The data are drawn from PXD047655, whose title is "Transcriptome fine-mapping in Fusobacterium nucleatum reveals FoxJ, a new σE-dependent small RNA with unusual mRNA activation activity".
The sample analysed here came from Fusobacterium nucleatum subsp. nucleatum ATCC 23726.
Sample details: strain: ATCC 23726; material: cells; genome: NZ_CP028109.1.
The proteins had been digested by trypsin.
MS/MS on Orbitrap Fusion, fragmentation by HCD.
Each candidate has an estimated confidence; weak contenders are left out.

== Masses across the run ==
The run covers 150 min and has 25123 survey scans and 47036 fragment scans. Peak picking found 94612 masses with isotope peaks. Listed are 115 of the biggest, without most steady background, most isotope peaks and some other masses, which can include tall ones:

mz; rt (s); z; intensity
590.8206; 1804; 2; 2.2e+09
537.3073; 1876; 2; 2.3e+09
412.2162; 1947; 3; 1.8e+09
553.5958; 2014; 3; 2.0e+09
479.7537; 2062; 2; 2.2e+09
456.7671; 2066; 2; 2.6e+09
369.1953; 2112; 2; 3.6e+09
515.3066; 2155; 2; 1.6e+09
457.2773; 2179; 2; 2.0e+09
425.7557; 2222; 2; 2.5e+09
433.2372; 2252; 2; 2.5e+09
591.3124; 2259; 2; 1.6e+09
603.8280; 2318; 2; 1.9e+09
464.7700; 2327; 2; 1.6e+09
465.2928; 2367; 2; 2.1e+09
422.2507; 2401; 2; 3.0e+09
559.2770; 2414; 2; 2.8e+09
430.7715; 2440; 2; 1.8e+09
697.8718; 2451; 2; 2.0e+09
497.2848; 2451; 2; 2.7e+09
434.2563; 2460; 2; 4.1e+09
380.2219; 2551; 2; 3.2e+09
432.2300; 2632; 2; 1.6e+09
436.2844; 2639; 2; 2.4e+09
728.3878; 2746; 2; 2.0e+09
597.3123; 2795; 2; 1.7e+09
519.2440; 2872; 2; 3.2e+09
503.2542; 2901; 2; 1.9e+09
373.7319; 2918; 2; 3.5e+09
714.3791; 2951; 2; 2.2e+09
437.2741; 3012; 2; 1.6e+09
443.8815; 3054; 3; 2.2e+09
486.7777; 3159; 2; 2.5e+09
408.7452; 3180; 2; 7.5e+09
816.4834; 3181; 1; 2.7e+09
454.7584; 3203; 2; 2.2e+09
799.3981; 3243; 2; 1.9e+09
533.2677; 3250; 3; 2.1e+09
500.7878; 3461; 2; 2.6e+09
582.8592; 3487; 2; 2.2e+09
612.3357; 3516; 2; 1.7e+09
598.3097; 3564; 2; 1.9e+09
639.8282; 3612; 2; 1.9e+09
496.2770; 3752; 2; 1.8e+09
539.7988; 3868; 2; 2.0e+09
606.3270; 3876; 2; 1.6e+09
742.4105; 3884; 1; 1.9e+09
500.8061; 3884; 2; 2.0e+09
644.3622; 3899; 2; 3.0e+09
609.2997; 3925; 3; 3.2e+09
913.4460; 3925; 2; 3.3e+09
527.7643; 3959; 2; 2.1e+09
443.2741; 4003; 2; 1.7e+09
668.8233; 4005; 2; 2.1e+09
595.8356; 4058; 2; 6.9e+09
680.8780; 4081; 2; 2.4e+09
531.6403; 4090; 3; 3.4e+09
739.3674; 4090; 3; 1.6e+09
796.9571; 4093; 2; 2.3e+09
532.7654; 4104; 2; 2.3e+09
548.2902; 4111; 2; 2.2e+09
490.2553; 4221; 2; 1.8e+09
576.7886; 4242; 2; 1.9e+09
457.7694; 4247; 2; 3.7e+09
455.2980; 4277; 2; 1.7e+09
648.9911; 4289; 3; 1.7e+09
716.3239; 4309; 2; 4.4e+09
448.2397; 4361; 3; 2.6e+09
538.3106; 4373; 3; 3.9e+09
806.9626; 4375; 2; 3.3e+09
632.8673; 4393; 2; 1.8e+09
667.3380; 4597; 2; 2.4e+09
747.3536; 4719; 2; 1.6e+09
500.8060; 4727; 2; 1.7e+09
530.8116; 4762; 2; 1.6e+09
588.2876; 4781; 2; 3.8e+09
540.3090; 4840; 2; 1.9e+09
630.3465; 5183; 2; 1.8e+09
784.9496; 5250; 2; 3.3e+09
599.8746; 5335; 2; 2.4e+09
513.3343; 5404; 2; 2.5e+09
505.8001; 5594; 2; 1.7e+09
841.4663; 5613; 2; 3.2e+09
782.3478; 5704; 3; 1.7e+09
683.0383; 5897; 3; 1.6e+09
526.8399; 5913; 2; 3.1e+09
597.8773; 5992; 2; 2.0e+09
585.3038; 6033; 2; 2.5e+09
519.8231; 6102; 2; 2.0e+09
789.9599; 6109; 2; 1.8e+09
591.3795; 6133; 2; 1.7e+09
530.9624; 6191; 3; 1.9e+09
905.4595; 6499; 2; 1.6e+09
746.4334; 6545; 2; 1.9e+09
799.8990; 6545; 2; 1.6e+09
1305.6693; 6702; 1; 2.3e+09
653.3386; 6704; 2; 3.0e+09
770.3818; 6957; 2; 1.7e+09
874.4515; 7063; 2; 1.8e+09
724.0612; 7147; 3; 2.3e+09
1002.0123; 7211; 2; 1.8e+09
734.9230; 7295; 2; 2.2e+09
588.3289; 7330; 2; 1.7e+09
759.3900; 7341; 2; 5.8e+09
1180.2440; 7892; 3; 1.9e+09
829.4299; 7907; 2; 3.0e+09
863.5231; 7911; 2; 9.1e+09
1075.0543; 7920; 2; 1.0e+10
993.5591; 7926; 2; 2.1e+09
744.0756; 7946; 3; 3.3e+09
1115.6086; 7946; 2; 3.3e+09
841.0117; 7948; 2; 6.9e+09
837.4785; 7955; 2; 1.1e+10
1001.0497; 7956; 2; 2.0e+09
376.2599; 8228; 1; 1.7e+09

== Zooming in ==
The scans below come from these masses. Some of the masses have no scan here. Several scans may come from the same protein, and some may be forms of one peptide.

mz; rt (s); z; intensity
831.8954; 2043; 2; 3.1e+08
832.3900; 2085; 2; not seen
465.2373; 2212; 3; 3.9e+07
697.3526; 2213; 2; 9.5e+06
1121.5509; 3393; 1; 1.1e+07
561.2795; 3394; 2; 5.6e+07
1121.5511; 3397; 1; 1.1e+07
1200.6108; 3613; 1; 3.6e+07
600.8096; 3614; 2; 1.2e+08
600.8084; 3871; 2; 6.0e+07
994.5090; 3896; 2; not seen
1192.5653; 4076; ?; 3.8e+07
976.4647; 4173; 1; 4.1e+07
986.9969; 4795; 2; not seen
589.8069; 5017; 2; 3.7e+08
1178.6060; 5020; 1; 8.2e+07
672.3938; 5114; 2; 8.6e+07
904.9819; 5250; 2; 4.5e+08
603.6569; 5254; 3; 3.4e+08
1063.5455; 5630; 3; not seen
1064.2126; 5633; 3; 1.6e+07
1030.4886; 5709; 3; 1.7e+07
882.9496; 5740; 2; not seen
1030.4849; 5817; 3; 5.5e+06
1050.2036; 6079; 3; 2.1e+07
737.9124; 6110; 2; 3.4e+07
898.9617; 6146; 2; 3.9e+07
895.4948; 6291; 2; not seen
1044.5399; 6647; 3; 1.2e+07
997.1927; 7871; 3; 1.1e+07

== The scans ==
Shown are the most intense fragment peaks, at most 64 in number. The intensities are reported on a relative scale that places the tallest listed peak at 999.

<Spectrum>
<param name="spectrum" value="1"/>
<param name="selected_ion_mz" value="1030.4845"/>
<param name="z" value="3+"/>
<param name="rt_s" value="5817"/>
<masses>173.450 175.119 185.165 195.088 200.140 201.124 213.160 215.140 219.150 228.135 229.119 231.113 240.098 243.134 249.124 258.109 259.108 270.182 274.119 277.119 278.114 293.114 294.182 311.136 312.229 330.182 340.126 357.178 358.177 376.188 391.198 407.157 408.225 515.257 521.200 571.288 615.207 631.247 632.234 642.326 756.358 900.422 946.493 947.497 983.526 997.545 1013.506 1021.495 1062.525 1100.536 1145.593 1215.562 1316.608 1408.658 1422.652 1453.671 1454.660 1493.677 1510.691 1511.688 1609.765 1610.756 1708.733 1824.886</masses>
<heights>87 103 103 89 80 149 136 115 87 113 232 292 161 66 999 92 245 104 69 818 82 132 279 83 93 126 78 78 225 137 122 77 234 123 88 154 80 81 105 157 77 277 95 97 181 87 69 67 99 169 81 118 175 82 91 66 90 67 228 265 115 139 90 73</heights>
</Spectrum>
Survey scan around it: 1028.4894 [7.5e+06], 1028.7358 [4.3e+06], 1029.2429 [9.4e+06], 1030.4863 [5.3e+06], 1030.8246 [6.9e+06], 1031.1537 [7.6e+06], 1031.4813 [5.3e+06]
Matched peaks: int IV-CO = 185.17, int GH = 195.09, int SI = 201.12, int IV = 213.16, int IT = 215.14, int VE = 229.12, int EQ-H2O = 240.10, int EI = 243.13, a2 = 249.12, int EQ = 258.11, b2-H2O = 259.11, int IVG = 270.18, b2 = 277.12, int NY = 278.11, int YE = 293.11, y2 = 294.18, int VEQ = 357.18, b3-H2O = 358.18, b3 = 376.19, y3-NH3 = 391.20, int NYE = 407.16, y3 = 408.23, int NNYE = 521.20, y4 = 571.29, y5 = 642.33, y8 = 900.42, y9 = 1013.51, y10 = 1100.54, y11 = 1215.56, y12 = 1316.61, y13 = 1453.67, y14-NH3 = 1493.68, y14 = 1510.69, y14 13C = 1511.69, y15 = 1609.77, y15 13C = 1610.76
Peptide candidates: {"EFVEQNNYEITIVGHTDSIGSNAYNFK": "99%"}
Source protein: Outer membrane protein (FN0253, Q8RGN8)

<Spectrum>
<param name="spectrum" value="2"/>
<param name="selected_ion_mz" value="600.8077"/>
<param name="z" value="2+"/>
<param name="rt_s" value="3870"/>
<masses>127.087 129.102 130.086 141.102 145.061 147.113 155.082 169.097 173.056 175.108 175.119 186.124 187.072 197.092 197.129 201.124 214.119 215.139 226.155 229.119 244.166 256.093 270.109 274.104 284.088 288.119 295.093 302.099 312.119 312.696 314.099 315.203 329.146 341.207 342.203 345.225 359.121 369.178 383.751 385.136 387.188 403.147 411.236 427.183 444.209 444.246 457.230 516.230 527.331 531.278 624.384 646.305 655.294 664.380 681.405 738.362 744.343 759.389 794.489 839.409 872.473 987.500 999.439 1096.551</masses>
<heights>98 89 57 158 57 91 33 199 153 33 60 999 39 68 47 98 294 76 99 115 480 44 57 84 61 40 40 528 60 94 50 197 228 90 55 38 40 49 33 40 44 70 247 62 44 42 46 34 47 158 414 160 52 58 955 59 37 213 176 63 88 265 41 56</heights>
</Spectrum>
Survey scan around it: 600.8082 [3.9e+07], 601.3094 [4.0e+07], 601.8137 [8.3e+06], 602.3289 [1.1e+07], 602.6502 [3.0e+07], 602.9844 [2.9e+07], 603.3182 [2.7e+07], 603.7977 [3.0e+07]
Matched peaks: y1-H2O = 129.10, y1-NH3 = 130.09, y1 = 147.11, a2 = 186.12, b2-NH3 = 197.09, b2 = 214.12, y2-H2O = 226.16, y2 = 244.17, int SEA-H2O = 270.11, int SEA = 288.12, b3-NH3 = 312.12, y3 = 315.20, b3 = 329.15, int DIL = 342.20, int N(+0.98)SEA = 403.15, y4 = 444.25, int DILN(+0.98) = 457.23, y5 = 531.28, y6 = 646.31, y7 = 759.39, y8 = 872.47, y9 = 987.50
Peptide candidates: {"NVDILN(+0.98)SEAPK": "99%"}
Source protein: Outer membrane protein (FN0253, Q8RGN8)

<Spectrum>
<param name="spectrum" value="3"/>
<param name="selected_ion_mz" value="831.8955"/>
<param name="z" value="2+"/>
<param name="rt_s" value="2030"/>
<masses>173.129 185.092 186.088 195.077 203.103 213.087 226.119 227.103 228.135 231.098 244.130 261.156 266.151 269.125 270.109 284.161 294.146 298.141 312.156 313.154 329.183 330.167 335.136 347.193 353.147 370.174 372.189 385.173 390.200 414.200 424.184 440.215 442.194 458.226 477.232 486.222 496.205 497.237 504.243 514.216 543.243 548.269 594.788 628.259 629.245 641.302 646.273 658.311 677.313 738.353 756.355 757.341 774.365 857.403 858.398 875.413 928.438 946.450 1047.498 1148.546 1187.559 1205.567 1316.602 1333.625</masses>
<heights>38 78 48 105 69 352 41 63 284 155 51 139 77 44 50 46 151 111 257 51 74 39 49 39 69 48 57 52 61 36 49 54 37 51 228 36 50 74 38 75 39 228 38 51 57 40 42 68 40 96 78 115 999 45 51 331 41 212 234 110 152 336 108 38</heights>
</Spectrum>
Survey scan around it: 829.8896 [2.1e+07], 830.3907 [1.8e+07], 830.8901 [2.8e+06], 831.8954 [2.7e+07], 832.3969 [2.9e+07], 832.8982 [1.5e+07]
Matched peaks: int QG = 186.09, a2 = 203.10, b2-H2O = 213.09, int PE = 227.10, int VQ = 228.14, b2 = 231.10, y2-NH3 = 244.13, y2 = 261.16, int PEA = 298.14, b3-H2O = 312.16, int TVQ = 329.18, b3 = 330.17, y3-H2O = 372.19, int PEAS = 385.17, y3 = 390.20, b4-H2O = 440.22, b4 = 458.23, y4 = 477.23, b5-H2O = 497.24, int PEASE = 514.22, y5 = 548.27, int PEASEN = 628.26, y13-H2O^2+ = 658.31, y6 = 677.31, y7-H2O = 756.36, y7-NH3 = 757.34, y7 = 774.37, y8-H2O = 857.40, y8 = 875.41, y9-H2O = 928.44, y9 = 946.45, y10 = 1047.50, y11 = 1148.55, y12-H2O = 1187.56, y12 = 1205.57, y13-NH3 = 1316.60, y13 = 1333.63
Peptide candidates: {"ETVQGTTATPEASENK": "99%"}
Source protein: Outer membrane protein (FN0253, Q8RGN8)

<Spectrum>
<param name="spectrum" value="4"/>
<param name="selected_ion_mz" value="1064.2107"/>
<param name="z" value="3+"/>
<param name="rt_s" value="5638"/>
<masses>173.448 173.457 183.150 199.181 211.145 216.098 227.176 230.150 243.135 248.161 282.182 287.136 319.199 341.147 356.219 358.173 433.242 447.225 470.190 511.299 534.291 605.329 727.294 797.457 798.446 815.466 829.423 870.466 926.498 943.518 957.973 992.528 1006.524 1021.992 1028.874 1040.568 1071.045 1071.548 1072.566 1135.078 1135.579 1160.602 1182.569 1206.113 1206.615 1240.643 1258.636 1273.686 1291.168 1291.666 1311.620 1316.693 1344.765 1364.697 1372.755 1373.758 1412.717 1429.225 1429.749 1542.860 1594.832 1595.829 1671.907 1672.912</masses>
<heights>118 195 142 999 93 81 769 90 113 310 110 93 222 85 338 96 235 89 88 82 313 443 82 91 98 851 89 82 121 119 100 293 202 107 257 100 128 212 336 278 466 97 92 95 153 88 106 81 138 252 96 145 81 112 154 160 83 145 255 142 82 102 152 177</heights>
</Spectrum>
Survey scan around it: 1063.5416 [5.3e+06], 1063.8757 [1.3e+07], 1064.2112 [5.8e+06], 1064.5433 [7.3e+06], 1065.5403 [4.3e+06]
Matched peaks: a2 = 199.18, b2 = 227.18, y2-H2O = 230.15, y2 = 248.16, int PIA = 282.18, int ATN = 287.14, b3 = 356.22, int LEFG = 447.23, b10 = 1160.60, b11 = 1273.69, a12 = 1344.77, b12 = 1372.76, b12 13C = 1373.76, b14 = 1542.86, b15 = 1671.91, b15 13C = 1672.91
Peptide candidates: {"LLEFGLSEDRIVGIEAMGEEQPIATNETK at M+1": "85%", "none of these": "15%"}
Source protein: a variant or close relative of Outer membrane protein (FN0253, Q8RGN8)

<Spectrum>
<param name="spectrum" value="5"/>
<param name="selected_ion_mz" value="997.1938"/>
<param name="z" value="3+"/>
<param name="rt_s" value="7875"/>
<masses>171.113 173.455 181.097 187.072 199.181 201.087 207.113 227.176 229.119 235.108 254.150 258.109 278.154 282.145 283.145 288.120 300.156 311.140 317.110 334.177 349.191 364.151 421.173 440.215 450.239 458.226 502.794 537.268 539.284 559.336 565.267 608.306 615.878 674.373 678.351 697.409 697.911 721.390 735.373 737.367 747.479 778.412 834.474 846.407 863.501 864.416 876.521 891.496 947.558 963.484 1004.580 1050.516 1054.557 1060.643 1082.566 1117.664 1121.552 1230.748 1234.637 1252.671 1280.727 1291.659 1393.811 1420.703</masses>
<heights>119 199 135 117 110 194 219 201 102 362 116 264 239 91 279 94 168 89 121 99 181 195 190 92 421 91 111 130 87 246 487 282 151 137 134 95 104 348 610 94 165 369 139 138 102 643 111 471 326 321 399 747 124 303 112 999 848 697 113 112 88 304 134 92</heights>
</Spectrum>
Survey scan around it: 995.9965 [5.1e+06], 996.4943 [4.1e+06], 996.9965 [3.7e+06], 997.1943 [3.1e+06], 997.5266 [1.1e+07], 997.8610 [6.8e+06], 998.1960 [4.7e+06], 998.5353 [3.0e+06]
Matched peaks: none made
Peptide candidates: no confident match

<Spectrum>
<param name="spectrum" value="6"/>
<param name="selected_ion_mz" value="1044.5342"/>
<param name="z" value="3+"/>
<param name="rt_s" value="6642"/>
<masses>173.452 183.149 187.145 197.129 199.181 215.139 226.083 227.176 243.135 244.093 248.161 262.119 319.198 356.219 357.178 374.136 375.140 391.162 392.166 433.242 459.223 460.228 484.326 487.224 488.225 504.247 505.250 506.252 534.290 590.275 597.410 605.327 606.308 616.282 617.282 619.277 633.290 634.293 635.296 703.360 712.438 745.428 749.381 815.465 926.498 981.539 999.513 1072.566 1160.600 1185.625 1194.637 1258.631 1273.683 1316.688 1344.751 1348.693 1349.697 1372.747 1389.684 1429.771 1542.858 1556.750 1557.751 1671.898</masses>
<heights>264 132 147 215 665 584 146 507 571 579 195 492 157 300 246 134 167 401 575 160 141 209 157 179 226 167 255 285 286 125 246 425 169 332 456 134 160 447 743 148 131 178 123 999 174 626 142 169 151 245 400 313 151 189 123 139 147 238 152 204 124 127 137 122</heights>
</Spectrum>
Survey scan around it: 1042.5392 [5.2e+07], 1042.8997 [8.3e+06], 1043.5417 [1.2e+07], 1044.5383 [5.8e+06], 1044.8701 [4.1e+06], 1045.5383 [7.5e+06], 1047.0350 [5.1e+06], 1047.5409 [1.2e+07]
Matched peaks: a2 = 199.18, b2 = 227.18, y2 = 248.16, y3 = 319.20, b3 = 356.22, y4 = 433.24, y5 = 534.29, y6 = 605.33, y8 = 815.47, y9-NH3 = 926.50, y10 = 1072.57, b10 = 1160.60, y12 = 1258.63, b11 = 1273.68, a12 = 1344.75, b12 = 1372.75, y13 = 1389.68, b13 = 1429.77, b14 = 1542.86, b15 = 1671.90
Peptide candidates: {"LLEFGLSEDRIVGIEAMGEEQPIATNATK": "99%"}
Source protein: Outer membrane protein (FN0253, Q8RGN8)

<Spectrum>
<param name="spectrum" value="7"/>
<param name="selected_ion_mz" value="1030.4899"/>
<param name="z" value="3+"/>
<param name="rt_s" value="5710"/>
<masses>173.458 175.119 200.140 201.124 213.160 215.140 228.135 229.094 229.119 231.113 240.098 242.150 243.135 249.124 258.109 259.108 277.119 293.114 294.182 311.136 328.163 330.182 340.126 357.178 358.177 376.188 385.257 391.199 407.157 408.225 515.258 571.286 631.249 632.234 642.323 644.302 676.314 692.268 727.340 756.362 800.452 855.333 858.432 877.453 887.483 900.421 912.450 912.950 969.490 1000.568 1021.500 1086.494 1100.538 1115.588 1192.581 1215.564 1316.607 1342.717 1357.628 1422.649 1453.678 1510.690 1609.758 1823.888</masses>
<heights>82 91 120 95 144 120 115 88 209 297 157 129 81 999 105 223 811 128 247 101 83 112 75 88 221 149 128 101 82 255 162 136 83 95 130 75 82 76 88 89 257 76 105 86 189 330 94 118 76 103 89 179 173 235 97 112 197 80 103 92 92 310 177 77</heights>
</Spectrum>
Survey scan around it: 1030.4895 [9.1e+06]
The same precursor as scan 1, but 2 min earlier. The peaks in common include scan 1's y5, y8, y10, y11, y12, y13, y14 and y15.
Matched peaks: int SI = 201.12, int IV = 213.16, int IT = 215.14, int NN = 229.09, int VE = 229.12, int EQ-H2O = 240.10, int EI = 243.14, a2 = 249.12, int EQ = 258.11, b2-H2O = 259.11, b2 = 277.12, int YE = 293.11, y2 = 294.18, int VEQ = 357.18, b3-H2O = 358.18, b3 = 376.19, y3-NH3 = 391.20, int NYE = 407.16, y3 = 408.23, y4 = 571.29, y5 = 642.32, y13^2+ = 727.34, y6 = 756.36, y8 = 900.42, y17^2+ = 912.45, y17^2+ 13C = 912.95, y10 = 1100.54, y11 = 1215.56, y12 = 1316.61, y24^2+ = 1357.63, y13 = 1453.68, y14 = 1510.69, y15 = 1609.76, y17 = 1823.89
Peptide candidates: {"EFVEQNNYEITIVGHTDSIGSNAYNFK": "99%"}
Source protein: Outer membrane protein (FN0253, Q8RGN8)

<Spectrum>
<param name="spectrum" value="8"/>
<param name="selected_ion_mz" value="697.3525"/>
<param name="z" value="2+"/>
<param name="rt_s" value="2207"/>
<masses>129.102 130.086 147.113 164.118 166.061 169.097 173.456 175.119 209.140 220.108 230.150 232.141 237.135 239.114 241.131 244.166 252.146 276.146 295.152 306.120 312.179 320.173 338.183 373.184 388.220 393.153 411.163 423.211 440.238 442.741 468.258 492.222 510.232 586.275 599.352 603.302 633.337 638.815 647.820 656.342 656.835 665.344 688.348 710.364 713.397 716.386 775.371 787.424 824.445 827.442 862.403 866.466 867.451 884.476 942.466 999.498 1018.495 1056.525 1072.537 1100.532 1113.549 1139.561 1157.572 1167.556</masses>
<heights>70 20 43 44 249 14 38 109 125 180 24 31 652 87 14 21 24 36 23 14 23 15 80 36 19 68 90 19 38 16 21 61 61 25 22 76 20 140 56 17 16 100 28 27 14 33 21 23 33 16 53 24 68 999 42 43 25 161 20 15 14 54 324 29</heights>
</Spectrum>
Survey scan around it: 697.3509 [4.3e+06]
Matched peaks: int PA = 169.10, y1 = 175.12, a2 = 209.14, b2 = 237.14, int HT = 239.11, y2-NH3 = 295.15, y2 = 312.18, b3-H2O = 320.17, b3 = 338.18, int HTGD = 411.16, y4-NH3 = 423.21, y4 = 440.24, y8^2+ = 442.74, b5-H2O = 492.22, b5 = 510.23, y5-NH3 = 586.28, y5 = 603.30, y12-H2O^2+ = 638.82, y12^2+ = 647.82, parent-H2O^2+ = 688.35, y6 = 716.39, y7 = 787.42, y8-NH3 = 867.45, y8 = 884.48, y9 = 999.50, y10 = 1056.53, y11-H2O = 1139.56, y11 = 1157.57
Peptide candidates: {"VHTGDPAIYGAHR": "99%"}
Source protein: Precorrin-4 C(11)-methyltransferase (cobM, D5R9Z9)

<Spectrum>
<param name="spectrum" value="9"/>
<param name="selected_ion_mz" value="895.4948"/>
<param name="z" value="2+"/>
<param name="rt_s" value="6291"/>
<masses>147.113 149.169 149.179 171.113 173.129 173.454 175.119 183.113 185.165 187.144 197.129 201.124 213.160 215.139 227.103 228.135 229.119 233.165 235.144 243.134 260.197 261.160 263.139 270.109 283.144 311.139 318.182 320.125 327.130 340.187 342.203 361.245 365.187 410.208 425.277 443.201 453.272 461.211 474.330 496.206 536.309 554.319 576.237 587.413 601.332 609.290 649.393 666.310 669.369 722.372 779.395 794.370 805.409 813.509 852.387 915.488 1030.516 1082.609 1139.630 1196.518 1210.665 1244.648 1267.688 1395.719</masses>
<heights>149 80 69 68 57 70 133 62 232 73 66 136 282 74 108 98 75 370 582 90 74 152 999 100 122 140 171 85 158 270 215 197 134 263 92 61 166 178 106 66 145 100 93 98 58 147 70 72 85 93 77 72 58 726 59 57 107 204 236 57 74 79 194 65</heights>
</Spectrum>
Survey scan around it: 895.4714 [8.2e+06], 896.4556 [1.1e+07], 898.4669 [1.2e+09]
Matched peaks: y1 = 147.11, int IG = 171.11, int IT-CO = 187.14, int IT-H2O = 197.13, int IT = 215.14, int PE = 227.10, int FI-CO = 233.17, a2 = 235.14, int EL = 243.13, y2 = 260.20, int FI = 261.16, b2 = 263.14, int PGD = 270.11, int YF-CO = 283.14, int YF = 311.14, int FIG = 318.18, int GPGD = 327.13, int PEL = 340.19, y3 = 361.25, b3 = 410.21, int PELI = 453.27, y4 = 474.33, int PGDPE = 496.21, int PELIT = 554.32, y5 = 587.41, int PGDPEL = 609.29, y7 = 813.51, y10 = 1082.61, y11 = 1139.63, y12 = 1210.67, y13 = 1267.69
Peptide candidates: {"VYFIGAGPGDPELITIK": "99%"}
Source protein: Precorrin-4 C(11)-methyltransferase (cobM, D5R9Z9)

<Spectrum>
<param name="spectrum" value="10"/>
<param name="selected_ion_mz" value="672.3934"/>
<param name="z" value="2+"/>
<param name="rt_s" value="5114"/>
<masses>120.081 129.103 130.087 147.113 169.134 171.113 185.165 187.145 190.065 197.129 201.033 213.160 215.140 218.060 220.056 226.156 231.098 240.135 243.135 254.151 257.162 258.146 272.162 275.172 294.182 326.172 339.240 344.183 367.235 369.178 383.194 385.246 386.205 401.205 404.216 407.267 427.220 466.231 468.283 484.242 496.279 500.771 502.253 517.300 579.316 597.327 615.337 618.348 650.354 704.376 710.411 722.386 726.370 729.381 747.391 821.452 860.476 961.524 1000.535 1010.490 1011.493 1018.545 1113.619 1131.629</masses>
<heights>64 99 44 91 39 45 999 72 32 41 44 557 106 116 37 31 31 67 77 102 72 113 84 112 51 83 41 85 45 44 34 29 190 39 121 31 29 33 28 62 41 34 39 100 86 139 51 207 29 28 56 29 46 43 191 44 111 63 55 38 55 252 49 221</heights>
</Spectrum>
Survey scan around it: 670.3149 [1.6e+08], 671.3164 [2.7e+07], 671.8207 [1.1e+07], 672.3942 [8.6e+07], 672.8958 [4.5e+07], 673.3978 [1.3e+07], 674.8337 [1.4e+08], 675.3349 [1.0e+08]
Matched peaks: y1-H2O = 129.10, y1-NH3 = 130.09, y1 = 147.11, int LG = 171.11, a2 = 185.17, int TL-CO = 187.15, int TL-H2O = 197.13, b2 = 213.16, int TL = 215.14, int ET = 231.10, int LE = 243.14, int LGT-H2O = 254.15, y2-H2O = 257.16, y2-NH3 = 258.15, int LGT = 272.16, y2 = 275.17, int TLE-H2O = 326.17, int TLE = 344.18, int LGTL = 385.25, y3-H2O = 386.21, int GTLE = 401.21, y3 = 404.22, y9-H2O^2+ = 500.77, y4 = 517.30, y5 = 618.35, y6-H2O = 729.38, y6 = 747.39, y7 = 860.48, y8 = 961.52, y9-H2O = 1000.54, y9 = 1018.55, y10-H2O = 1113.62, y10 = 1131.63
Peptide candidates: {"IVLGTLETIEQK": "99%"}
Source protein: Precorrin-4 C(11)-methyltransferase (cobM, D5R9Z9)

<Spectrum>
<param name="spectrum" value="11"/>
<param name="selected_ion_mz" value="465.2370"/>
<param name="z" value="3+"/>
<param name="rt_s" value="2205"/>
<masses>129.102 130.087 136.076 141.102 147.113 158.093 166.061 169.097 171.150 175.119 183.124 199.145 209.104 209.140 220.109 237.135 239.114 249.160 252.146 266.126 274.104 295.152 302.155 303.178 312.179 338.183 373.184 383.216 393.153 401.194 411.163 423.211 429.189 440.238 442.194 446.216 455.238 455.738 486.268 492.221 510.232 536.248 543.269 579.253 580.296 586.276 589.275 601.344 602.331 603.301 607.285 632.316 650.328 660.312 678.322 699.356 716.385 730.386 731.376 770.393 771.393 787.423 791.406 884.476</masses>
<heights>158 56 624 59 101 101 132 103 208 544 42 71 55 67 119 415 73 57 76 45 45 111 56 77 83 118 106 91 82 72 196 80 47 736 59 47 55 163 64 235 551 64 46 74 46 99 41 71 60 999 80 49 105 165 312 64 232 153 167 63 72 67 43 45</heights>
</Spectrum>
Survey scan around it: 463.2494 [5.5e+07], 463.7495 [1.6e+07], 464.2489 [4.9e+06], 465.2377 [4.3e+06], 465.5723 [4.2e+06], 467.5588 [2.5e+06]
Same neutral mass as scan 8, at another charge and at about the same time. The peaks in common include that scan's b5, y1, y2, y4, y5, y6, y7 and y8.
Matched peaks: imm. Y = 136.08, int PA-CO = 141.10, y1-NH3 = 158.09, int PA = 169.10, y1 = 175.12, int AH = 209.10, a2 = 209.14, b2 = 237.14, int HT = 239.11, int GAH = 266.13, int TGD = 274.10, y2-NH3 = 295.15, y5^2+ = 302.16, y2 = 312.18, b3 = 338.18, y3 = 383.22, int HTGD = 411.16, y4-NH3 = 423.21, int YGAH = 429.19, y4 = 440.24, b5-H2O = 492.22, b5 = 510.23, y5-NH3 = 586.28, b6-H2O = 589.28, y5 = 603.30, b6 = 607.29, a7 = 650.33, b7-H2O = 660.31, b7 = 678.32, y6-NH3 = 699.36, y6 = 716.39, y7-NH3 = 770.39, y7 = 787.42, b8 = 791.41, y8 = 884.48
Peptide candidates: {"VHTGDPAIYGAHR": "99%"}
Source protein: Precorrin-4 C(11)-methyltransferase (cobM, D5R9Z9)

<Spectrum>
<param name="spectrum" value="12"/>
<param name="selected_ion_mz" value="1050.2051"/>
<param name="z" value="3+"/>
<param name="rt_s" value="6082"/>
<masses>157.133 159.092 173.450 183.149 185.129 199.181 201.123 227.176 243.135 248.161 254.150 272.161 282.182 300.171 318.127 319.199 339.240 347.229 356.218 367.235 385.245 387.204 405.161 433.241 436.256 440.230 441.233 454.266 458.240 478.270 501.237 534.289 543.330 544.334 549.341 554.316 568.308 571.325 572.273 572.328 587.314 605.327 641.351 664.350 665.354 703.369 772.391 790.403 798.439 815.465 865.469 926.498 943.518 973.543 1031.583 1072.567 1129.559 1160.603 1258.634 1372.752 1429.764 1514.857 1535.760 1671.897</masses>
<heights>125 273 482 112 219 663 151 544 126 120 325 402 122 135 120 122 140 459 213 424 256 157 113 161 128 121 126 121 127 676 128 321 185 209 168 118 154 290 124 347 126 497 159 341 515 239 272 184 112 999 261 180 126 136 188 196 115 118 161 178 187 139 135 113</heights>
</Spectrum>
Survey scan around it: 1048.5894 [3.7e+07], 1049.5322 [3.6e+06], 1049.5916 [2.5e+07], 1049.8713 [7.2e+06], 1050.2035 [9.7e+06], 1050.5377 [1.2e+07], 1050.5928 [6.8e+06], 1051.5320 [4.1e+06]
Matched peaks: a2 = 199.18, b2 = 227.18, y2 = 248.16, int PIA = 282.18, y3 = 319.20, b3 = 356.22, y4 = 433.24, y5 = 534.29, int PIATNA = 568.31, y6-H2O = 587.31, y6 = 605.33, y8-NH3 = 798.44, y8 = 815.47, y9-NH3 = 926.50, y9 = 943.52, y10 = 1072.57, b10 = 1160.60, y12 = 1258.63, b12 = 1372.75, b13 = 1429.76, b15 = 1671.90
Peptide candidates: {"LLEFGLSEDRIVGIEAM(+15.99)GEEQPIATNATK at M+1": "99%"}
Source protein: Outer membrane protein (FN0253, Q8RGN8)

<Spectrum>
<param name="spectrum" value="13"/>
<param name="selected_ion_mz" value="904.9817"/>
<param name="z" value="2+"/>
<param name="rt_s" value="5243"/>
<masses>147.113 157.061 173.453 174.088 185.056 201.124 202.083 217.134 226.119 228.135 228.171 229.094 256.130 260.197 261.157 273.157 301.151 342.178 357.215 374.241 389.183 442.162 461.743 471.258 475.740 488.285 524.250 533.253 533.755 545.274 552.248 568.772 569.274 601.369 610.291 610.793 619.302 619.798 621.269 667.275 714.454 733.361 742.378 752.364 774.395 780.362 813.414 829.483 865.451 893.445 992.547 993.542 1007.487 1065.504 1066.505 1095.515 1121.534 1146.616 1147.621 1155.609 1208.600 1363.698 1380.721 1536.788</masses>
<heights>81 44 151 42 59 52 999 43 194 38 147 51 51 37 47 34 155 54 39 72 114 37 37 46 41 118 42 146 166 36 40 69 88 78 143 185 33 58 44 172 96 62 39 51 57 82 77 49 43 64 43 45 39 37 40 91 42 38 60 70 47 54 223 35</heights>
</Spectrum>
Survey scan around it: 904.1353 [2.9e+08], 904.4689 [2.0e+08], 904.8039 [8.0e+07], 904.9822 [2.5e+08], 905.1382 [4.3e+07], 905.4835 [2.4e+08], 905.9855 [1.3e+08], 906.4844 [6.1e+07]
Matched peaks: y1 = 147.11, a2 = 174.09, b2-NH3 = 185.06, b2 = 202.08, int PQ = 226.12, int LN = 228.14, int VK = 228.17, int NN = 229.09, y2 = 260.20, a3 = 273.16, b3 = 301.15, int LNN = 342.18, y3-NH3 = 357.22, y3 = 374.24, int PQY = 389.18, int YYD = 442.16, y4-NH3 = 471.26, y4 = 488.29, int PQYY = 552.25, y5 = 601.37, int PQYYD = 667.28, y6 = 714.45, int PQYYDL = 780.36, y7 = 829.48, y8 = 992.55, y8 13C = 993.54, b9 = 1095.52, y9 = 1155.61, b10 = 1208.60, y11-NH3 = 1363.70, y11 = 1380.72
Peptide candidates: {"SNVKPQYYDLLNNIK": "99%"}
Source protein: Outer membrane protein (FN0253, Q8RGN8)
Probable co-eluting peptide: DIIRDEAHDATLNVPFKGDIDLNK (3+), giving y2 = 261.16, b6 = 742.38, b7 = 813.41, b9 = 1065.50, y10 = 1146.62

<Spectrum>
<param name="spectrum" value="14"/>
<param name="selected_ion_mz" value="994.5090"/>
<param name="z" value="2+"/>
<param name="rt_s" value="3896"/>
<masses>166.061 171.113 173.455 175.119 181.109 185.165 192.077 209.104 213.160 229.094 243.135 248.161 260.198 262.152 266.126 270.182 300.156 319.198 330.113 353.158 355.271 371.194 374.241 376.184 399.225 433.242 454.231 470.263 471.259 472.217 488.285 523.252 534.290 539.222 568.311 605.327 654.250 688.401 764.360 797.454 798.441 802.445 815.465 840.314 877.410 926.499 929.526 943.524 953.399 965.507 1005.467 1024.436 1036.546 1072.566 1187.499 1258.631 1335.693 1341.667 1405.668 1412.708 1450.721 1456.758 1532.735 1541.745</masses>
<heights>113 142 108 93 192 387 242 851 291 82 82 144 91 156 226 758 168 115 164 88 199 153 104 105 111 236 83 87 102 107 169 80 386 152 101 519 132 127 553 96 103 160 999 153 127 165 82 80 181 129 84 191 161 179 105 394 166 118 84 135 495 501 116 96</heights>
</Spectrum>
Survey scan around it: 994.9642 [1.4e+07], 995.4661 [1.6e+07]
Against scan 6, the neutral mass is about 1143.58 Da lighter. Shared peaks include that scan's y2, y3, y4, y5, y6, y8, y10 and y12.
Matched peaks: a2 = 185.17, b2 = 213.16, y2 = 248.16, b3 = 270.18, int GIE = 300.16, y3 = 319.20, int GIEA = 371.19, int VGIE = 399.23, y4 = 433.24, y5 = 534.29, int PIATNA = 568.31, y6 = 605.33, y8-H2O = 797.45, y8-NH3 = 798.44, y8 = 815.47, y9-NH3 = 926.50, y9 = 943.52, y10 = 1072.57, y12 = 1258.63, y13-CH4SO = 1341.67, y13 = 1405.67, y14-CH4SO = 1412.71, y15-CH4SO = 1541.75
Peptide candidates: {"IVGIEAM(+15.99)GEEQPIATNATK": "99%"}
Source protein: Outer membrane protein (FN0253, Q8RGN8)

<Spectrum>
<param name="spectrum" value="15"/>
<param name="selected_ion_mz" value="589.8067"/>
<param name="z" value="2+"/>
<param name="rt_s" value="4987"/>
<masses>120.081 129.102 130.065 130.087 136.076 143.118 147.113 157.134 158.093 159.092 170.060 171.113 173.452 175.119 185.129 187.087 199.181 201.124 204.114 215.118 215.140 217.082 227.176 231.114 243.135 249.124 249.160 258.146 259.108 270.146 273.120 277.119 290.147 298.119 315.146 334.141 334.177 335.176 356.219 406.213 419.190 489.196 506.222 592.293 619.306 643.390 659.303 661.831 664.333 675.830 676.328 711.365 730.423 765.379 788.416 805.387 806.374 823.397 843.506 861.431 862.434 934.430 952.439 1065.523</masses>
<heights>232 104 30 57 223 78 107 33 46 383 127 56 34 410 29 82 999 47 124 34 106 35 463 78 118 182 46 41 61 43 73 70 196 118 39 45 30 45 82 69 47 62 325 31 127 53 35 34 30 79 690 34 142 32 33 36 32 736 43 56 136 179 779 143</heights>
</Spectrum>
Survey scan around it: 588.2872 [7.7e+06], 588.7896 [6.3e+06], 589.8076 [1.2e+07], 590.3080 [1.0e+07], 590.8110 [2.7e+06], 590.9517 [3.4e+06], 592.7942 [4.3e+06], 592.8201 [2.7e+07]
Matched peaks: imm. F = 120.08, int GL-CO = 143.12, y1-NH3 = 158.09, int GL = 171.11, y1 = 175.12, a2 = 199.18, int LS = 201.12, int LE-CO = 215.14, int SE = 217.08, b2 = 227.18, int LE = 243.14, int EF-CO = 249.12, int GLS = 258.15, int EF-H2O = 259.11, y2-NH3 = 273.12, int EF = 277.12, y2 = 290.15, int EFG = 334.14, b3 = 356.22, y3 = 419.19, y4-NH3 = 489.20, y4 = 506.22, y5 = 619.31, y6-NH3 = 659.30, y6 = 676.33, y7-H2O = 805.39, y7-NH3 = 806.37, y7 = 823.40, y8-H2O = 934.43, y8 = 952.44, y9 = 1065.52
Peptide candidates: {"LLEFGLSEDR": "99%"}
Source protein: Outer membrane protein (FN0253, Q8RGN8)

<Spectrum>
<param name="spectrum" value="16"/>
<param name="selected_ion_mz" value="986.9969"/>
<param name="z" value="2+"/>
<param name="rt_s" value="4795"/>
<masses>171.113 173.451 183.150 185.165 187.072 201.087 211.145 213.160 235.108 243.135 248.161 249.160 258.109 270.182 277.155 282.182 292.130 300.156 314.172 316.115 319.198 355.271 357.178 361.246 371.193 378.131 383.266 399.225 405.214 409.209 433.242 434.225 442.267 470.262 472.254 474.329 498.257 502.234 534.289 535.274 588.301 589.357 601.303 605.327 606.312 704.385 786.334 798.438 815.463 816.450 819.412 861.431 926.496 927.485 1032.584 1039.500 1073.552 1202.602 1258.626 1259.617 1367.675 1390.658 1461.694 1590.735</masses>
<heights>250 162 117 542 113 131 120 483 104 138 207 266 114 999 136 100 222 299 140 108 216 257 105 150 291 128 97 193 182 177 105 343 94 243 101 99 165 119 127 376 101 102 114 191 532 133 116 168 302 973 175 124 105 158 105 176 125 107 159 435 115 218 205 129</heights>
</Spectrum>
Against scan 14, this peptide measures about 15.02 Da lighter. Shared peaks include scan 14's b2, b3, y2 and y3. Shifted by that mass: scan 14's y13 to 1390.66.
Matched peaks: int GI = 171.11, int PI-CO = 183.15, a2 = 185.17, int GE = 187.07, int EA = 201.09, int PI = 211.15, b2 = 213.16, int IE = 243.14, y2 = 248.16, int EQ = 258.11, b3 = 270.18, int PIA = 282.18, int GIE = 300.16, int IEA = 314.17, int GEE = 316.12, y3 = 319.20, a4 = 355.27, int GIEA = 371.19, b4 = 383.27, int VGIE = 399.23, y4 = 434.23, int PIATN(+0.98) = 498.26, y5 = 535.27, y6-H2O = 588.30, y6 = 606.31, y8-H2O = 798.44, y8 = 816.45, y9-H2O = 926.50, y9-NH3 = 927.49, y10 = 1073.55, y11 = 1202.60, y12 = 1259.62, y13 = 1390.66, y14 = 1461.69, y15 = 1590.74
Peptide candidates: {"IVGIEAMGEEQPIATN(+0.98)ATK": "95%"}
Source protein: Outer membrane protein (FN0253, Q8RGN8)

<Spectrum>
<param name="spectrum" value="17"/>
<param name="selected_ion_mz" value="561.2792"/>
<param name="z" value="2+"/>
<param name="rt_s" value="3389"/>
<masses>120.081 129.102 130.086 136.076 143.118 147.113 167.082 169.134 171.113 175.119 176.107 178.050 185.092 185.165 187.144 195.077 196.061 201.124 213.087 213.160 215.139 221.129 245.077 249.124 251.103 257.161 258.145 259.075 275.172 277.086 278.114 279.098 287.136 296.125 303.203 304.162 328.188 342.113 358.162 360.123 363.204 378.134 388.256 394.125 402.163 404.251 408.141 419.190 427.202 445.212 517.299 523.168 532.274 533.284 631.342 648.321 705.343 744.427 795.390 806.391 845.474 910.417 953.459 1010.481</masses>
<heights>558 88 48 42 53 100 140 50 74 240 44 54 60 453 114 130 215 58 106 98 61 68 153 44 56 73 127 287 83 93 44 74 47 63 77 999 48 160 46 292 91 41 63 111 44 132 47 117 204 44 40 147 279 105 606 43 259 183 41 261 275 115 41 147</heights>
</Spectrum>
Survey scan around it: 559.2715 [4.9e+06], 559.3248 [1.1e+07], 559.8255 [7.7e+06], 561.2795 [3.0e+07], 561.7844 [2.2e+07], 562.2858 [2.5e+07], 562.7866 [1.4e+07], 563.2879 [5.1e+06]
Matched peaks: y1 = 175.12, b2-CH4SO = 213.09, b2-H2O = 259.08, b2 = 277.09, y2-NH3 = 287.14, y2 = 304.16, int VLD = 328.19, int LDE = 358.16, b3-H2O = 360.12, b3 = 378.13, y3-NH3 = 402.16, y3 = 419.19, y4 = 532.27, y5 = 631.34, y6 = 744.43, y7 = 845.47
Peptide candidates: {"EM(+15.99)TIVLDER": "99%"}
Source protein: Outer membrane protein (FN0253, Q8RGN8)

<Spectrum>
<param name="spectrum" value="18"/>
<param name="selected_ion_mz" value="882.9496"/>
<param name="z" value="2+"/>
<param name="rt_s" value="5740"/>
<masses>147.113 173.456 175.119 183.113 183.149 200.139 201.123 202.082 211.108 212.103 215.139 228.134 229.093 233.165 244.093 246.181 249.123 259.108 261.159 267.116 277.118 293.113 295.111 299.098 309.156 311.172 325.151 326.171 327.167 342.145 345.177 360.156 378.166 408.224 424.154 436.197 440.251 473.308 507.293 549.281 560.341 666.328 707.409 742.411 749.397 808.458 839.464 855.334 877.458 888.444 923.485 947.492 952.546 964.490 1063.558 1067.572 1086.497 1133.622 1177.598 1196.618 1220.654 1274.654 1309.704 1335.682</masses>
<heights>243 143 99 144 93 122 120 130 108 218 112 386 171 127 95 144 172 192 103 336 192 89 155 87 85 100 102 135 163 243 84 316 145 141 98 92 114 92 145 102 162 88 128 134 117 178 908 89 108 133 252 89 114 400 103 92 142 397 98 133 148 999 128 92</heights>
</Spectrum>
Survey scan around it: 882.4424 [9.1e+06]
Matched peaks: y1 = 175.12, a2 = 249.12, b2-H2O = 259.11, b2 = 277.12, int PNV = 311.17, b3-H2O = 360.16, b3 = 378.17, y3 = 436.20, y4 = 549.28, y6 = 749.40, y7 = 877.46, b8 = 888.44, y8 = 964.49, y9 = 1063.56, y10 = 1177.60, y11 = 1274.65
Peptide candidates: {"EFTLPNVSQTVIC(+57.02)TR": "99%"}
Source protein: Precorrin-4 C(11)-methyltransferase (cobM, D5R9Z9)
Probable co-eluting peptide: INNSDSPIDTFSNIVK (2+), giving y1 = 147.11, b2 = 228.13, y2 = 246.18, y4 = 473.31, y5 = 560.34, y6 = 707.41, y7 = 808.46, y8 = 923.49, y10 = 1133.62, y11 = 1220.65, y12 = 1335.68

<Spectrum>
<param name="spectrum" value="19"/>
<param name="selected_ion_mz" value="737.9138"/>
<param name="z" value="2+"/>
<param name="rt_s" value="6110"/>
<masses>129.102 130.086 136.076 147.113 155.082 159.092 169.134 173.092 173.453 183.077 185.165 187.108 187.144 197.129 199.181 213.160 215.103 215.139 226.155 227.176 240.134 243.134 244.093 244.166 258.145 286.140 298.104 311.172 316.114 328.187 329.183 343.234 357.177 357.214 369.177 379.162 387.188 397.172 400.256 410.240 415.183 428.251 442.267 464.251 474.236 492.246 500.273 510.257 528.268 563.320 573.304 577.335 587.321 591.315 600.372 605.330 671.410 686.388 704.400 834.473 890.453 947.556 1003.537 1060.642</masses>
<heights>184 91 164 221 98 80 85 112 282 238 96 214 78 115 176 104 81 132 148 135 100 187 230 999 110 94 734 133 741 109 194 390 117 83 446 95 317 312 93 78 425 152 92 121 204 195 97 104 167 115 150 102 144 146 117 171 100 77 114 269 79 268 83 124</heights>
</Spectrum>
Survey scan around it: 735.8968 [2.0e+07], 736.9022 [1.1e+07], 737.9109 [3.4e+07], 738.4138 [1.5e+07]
Matched peaks: y1-H2O = 129.10, y1-NH3 = 130.09, imm. Y = 136.08, y1 = 147.11, int VP-CO = 169.13, a2 = 173.09, b2-H2O = 183.08, int VI-CO = 185.17, int DV-CO = 187.11, int VP = 197.13, int II-CO = 199.18, int VI = 213.16, int DV = 215.10, y2-H2O = 226.16, int II = 227.18, int GSL-H2O = 240.13, y2 = 244.17, int GSL = 258.15, int ADV = 286.14, b3-H2O = 298.10, b3 = 316.11, int DVI = 328.19, int AGSL = 329.18, y3 = 343.23, int GSLV = 357.21, int YAGS = 379.16, a4 = 387.19, b4-H2O = 397.17, b4 = 415.18, a5 = 500.27, b5-H2O = 510.26, b5 = 528.27, y6 = 600.37, y7 = 671.41, y8 = 834.47, y9 = 947.56, y10 = 1060.64
Peptide candidates: {"EADVIIYAGSLVPK": "99%"}
Source protein: Precorrin-4 C(11)-methyltransferase (cobM, D5R9Z9)

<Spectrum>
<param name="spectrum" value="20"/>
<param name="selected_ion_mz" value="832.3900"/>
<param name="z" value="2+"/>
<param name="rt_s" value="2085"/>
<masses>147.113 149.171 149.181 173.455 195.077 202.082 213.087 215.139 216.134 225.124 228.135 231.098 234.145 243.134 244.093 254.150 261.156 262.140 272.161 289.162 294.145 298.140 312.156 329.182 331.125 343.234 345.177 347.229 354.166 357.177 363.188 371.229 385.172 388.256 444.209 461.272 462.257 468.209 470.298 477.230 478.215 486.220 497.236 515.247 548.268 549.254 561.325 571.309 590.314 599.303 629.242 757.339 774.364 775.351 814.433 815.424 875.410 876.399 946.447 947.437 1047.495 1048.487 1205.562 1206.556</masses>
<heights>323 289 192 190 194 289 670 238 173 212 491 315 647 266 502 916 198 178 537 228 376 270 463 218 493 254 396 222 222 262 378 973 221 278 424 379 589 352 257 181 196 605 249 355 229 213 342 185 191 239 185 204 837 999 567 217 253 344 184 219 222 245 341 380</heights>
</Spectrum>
Compared with scan 3, the neutral mass is about 0.99 Da heavier. Shared peaks include that scan's b2. Shifted by that mass: that scan's y2 to 262.14, y4 to 478.22, y5 to 549.25, y7 to 775.35, y8 to 876.40.
Matched peaks: y1 = 147.11, b2-H2O = 213.09, b2 = 231.10, y2 = 262.14, int PEA = 298.14, b3-H2O = 312.16, int TVQ = 329.18, int PEAS = 385.17, y4 = 478.22, b5-H2O = 497.24, b5 = 515.25, y5 = 549.25, int PEASEN(+0.98) = 629.24, y7-H2O = 757.34, y7 = 775.35, y8 = 876.40, y9 = 947.44, y10 = 1048.49, y12 = 1206.56
Peptide candidates: {"ETVQGTTATPEASEN(+0.98)K": "90%"}
Source protein: Outer membrane protein (FN0253, Q8RGN8)

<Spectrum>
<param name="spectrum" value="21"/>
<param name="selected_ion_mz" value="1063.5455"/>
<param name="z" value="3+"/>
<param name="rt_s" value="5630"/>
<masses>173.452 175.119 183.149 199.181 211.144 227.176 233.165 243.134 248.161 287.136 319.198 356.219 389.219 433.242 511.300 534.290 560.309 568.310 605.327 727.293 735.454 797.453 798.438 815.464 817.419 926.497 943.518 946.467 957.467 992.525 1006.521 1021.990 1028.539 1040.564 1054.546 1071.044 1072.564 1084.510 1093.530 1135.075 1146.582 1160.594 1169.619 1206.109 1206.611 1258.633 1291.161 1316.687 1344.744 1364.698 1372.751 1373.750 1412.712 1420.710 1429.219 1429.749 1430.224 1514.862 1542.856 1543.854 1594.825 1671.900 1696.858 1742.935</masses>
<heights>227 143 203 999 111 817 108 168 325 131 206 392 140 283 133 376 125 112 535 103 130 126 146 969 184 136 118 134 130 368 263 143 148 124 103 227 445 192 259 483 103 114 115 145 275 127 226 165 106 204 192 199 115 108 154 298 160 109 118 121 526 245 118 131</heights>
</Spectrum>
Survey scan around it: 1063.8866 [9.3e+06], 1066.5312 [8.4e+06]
Matched peaks: none made
Peptide candidates: unknown

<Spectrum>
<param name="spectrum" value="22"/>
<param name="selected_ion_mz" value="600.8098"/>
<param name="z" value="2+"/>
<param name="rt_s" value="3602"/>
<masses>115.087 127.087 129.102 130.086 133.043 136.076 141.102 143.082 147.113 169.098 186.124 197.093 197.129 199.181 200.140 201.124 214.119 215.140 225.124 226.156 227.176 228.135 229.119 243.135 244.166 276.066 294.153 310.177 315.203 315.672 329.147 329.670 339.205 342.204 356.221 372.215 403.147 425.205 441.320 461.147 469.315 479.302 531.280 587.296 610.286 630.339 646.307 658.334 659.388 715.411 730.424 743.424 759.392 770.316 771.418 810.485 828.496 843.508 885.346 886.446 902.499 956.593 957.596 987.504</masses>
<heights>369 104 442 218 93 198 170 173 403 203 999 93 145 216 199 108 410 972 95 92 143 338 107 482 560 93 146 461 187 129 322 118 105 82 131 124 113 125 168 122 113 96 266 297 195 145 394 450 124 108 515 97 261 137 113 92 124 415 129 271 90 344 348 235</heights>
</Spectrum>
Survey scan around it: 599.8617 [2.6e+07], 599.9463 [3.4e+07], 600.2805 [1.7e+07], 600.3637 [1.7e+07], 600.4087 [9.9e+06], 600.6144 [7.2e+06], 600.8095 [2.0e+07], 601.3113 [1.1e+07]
The same precursor as scan 2, but 4 min earlier. Recurring here: that scan's b3, y1, y2, y3, y5, y6, y7 and y9.
Matched peaks: y1-H2O = 129.10, y1-NH3 = 130.09, y1 = 147.11, a2 = 186.12, b2-NH3 = 197.09, b2 = 214.12, y2-H2O = 226.16, y2 = 244.17, y3 = 315.20, b3 = 329.15, int DIL = 342.20, int N(+0.98)SEA = 403.15, b4-NH3 = 425.21, y5 = 531.28, y6 = 646.31, y7 = 759.39, y9 = 987.50
Peptide candidates: {"NVDILN(+0.98)SEAPK": "99%"}
Source protein: Outer membrane protein (FN0253, Q8RGN8)

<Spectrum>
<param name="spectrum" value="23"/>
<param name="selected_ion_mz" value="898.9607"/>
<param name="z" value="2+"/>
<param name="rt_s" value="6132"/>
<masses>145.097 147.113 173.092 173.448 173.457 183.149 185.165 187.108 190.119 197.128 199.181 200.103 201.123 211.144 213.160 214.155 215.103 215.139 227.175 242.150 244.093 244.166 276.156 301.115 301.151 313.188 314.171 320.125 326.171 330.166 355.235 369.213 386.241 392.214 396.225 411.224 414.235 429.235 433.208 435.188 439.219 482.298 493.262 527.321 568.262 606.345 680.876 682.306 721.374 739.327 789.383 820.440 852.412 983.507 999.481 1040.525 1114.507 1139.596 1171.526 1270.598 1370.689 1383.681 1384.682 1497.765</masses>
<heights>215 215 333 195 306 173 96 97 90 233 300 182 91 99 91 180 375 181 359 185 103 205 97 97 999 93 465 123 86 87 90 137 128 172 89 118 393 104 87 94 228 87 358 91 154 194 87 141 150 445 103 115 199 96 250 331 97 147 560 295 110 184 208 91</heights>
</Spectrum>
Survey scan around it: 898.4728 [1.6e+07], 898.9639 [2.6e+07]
Matched peaks: a2 = 145.10, y1 = 147.11, b2 = 173.09, y2 = 276.16, int GNE = 301.12, b3 = 301.15, int AQI = 313.19, int GDF = 320.13, int QIL = 355.24, a4 = 386.24, b4-H2O = 396.23, b4 = 414.24, int GDFL = 433.21, y3 = 439.22, b5 = 527.32, y4 = 568.26, y5 = 682.31, y6 = 739.33, y7 = 852.41, y8 = 999.48, y9 = 1114.51, y10 = 1171.53, y11 = 1270.60, y12 = 1383.68, y12 13C = 1384.68
Peptide candidates: {"TAQILVGDFLGNEYEK": "99%"}
Source protein: Precorrin-4 C(11)-methyltransferase (cobM, D5R9Z9)
Probable co-eluting peptide: VDVLTEVGYVDITGTSK (2+), giving b2 = 215.10, b3 = 314.17, y4 = 392.21, y5 = 493.26, y6 = 606.35, y7 = 721.37, y8 = 820.44, y9 = 983.51, y10 = 1040.53, y11 = 1139.60

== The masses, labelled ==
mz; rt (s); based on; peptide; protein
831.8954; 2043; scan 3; ETVQGTTATPEASENK; Outer membrane protein (Q8RGN8)
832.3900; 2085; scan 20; ETVQGTTATPEASEN(+0.98)K; Outer membrane protein (Q8RGN8)
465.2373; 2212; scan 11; VHTGDPAIYGAHR; cobM
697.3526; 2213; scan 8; VHTGDPAIYGAHR; cobM
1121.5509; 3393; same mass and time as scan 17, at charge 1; EM(+15.99)TIVLDER; Outer membrane protein (Q8RGN8)
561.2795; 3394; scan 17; EM(+15.99)TIVLDER; Outer membrane protein (Q8RGN8)
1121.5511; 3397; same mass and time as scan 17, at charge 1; EM(+15.99)TIVLDER; Outer membrane protein (Q8RGN8)
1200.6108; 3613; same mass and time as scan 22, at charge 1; NVDILN(+0.98)SEAPK; Outer membrane protein (Q8RGN8)
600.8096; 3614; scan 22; NVDILN(+0.98)SEAPK; Outer membrane protein (Q8RGN8)
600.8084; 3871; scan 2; NVDILN(+0.98)SEAPK; Outer membrane protein (Q8RGN8)
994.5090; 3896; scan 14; IVGIEAM(+15.99)GEEQPIATNATK; Outer membrane protein (Q8RGN8)
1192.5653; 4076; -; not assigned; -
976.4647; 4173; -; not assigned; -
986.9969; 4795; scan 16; IVGIEAMGEEQPIATN(+0.98)ATK; Outer membrane protein (Q8RGN8)
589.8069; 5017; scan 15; LLEFGLSEDR; Outer membrane protein (Q8RGN8)
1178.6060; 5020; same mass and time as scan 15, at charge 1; LLEFGLSEDR; Outer membrane protein (Q8RGN8)
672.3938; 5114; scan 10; IVLGTLETIEQK; cobM
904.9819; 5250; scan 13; SNVKPQYYDLLNNIK; Outer membrane protein (Q8RGN8)
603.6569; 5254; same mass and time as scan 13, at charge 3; SNVKPQYYDLLNNIK; Outer membrane protein (Q8RGN8)
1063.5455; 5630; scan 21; not assigned; -
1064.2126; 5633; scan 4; LLEFGLSEDRIVGIEAMGEEQPIATNETK at M+1; a variant or close relative of Outer membrane protein (Q8RGN8)
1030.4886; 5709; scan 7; EFVEQNNYEITIVGHTDSIGSNAYNFK; Outer membrane protein (Q8RGN8)
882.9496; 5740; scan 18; EFTLPNVSQTVIC(+57.02)TR; cobM
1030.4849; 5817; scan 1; EFVEQNNYEITIVGHTDSIGSNAYNFK; Outer membrane protein (Q8RGN8)
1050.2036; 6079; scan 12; LLEFGLSEDRIVGIEAM(+15.99)GEEQPIATNATK at M+1; Outer membrane protein (Q8RGN8)
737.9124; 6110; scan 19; EADVIIYAGSLVPK; cobM
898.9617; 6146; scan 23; TAQILVGDFLGNEYEK; cobM
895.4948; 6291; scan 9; VYFIGAGPGDPELITIK; cobM
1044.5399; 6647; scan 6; LLEFGLSEDRIVGIEAMGEEQPIATNATK; Outer membrane protein (Q8RGN8)
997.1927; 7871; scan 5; not assigned; -

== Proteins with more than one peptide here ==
- Scans 1, 2, 3, 4, 6, 7, 12, 13, 14, 15, 16, 17, 20 and 22: 9 peptides of Outer membrane protein (FN0253, Q8RGN8) or of its close relatives.
- Scans 8, 9, 10, 11, 18, 19 and 23: 6 peptides of Precorrin-4 C(11)-methyltransferase (cobM, D5R9Z9). These scans cover residues 8-24, 31-44, 84-96, 128-142, 204-215 and 224-239 of its 257 residues.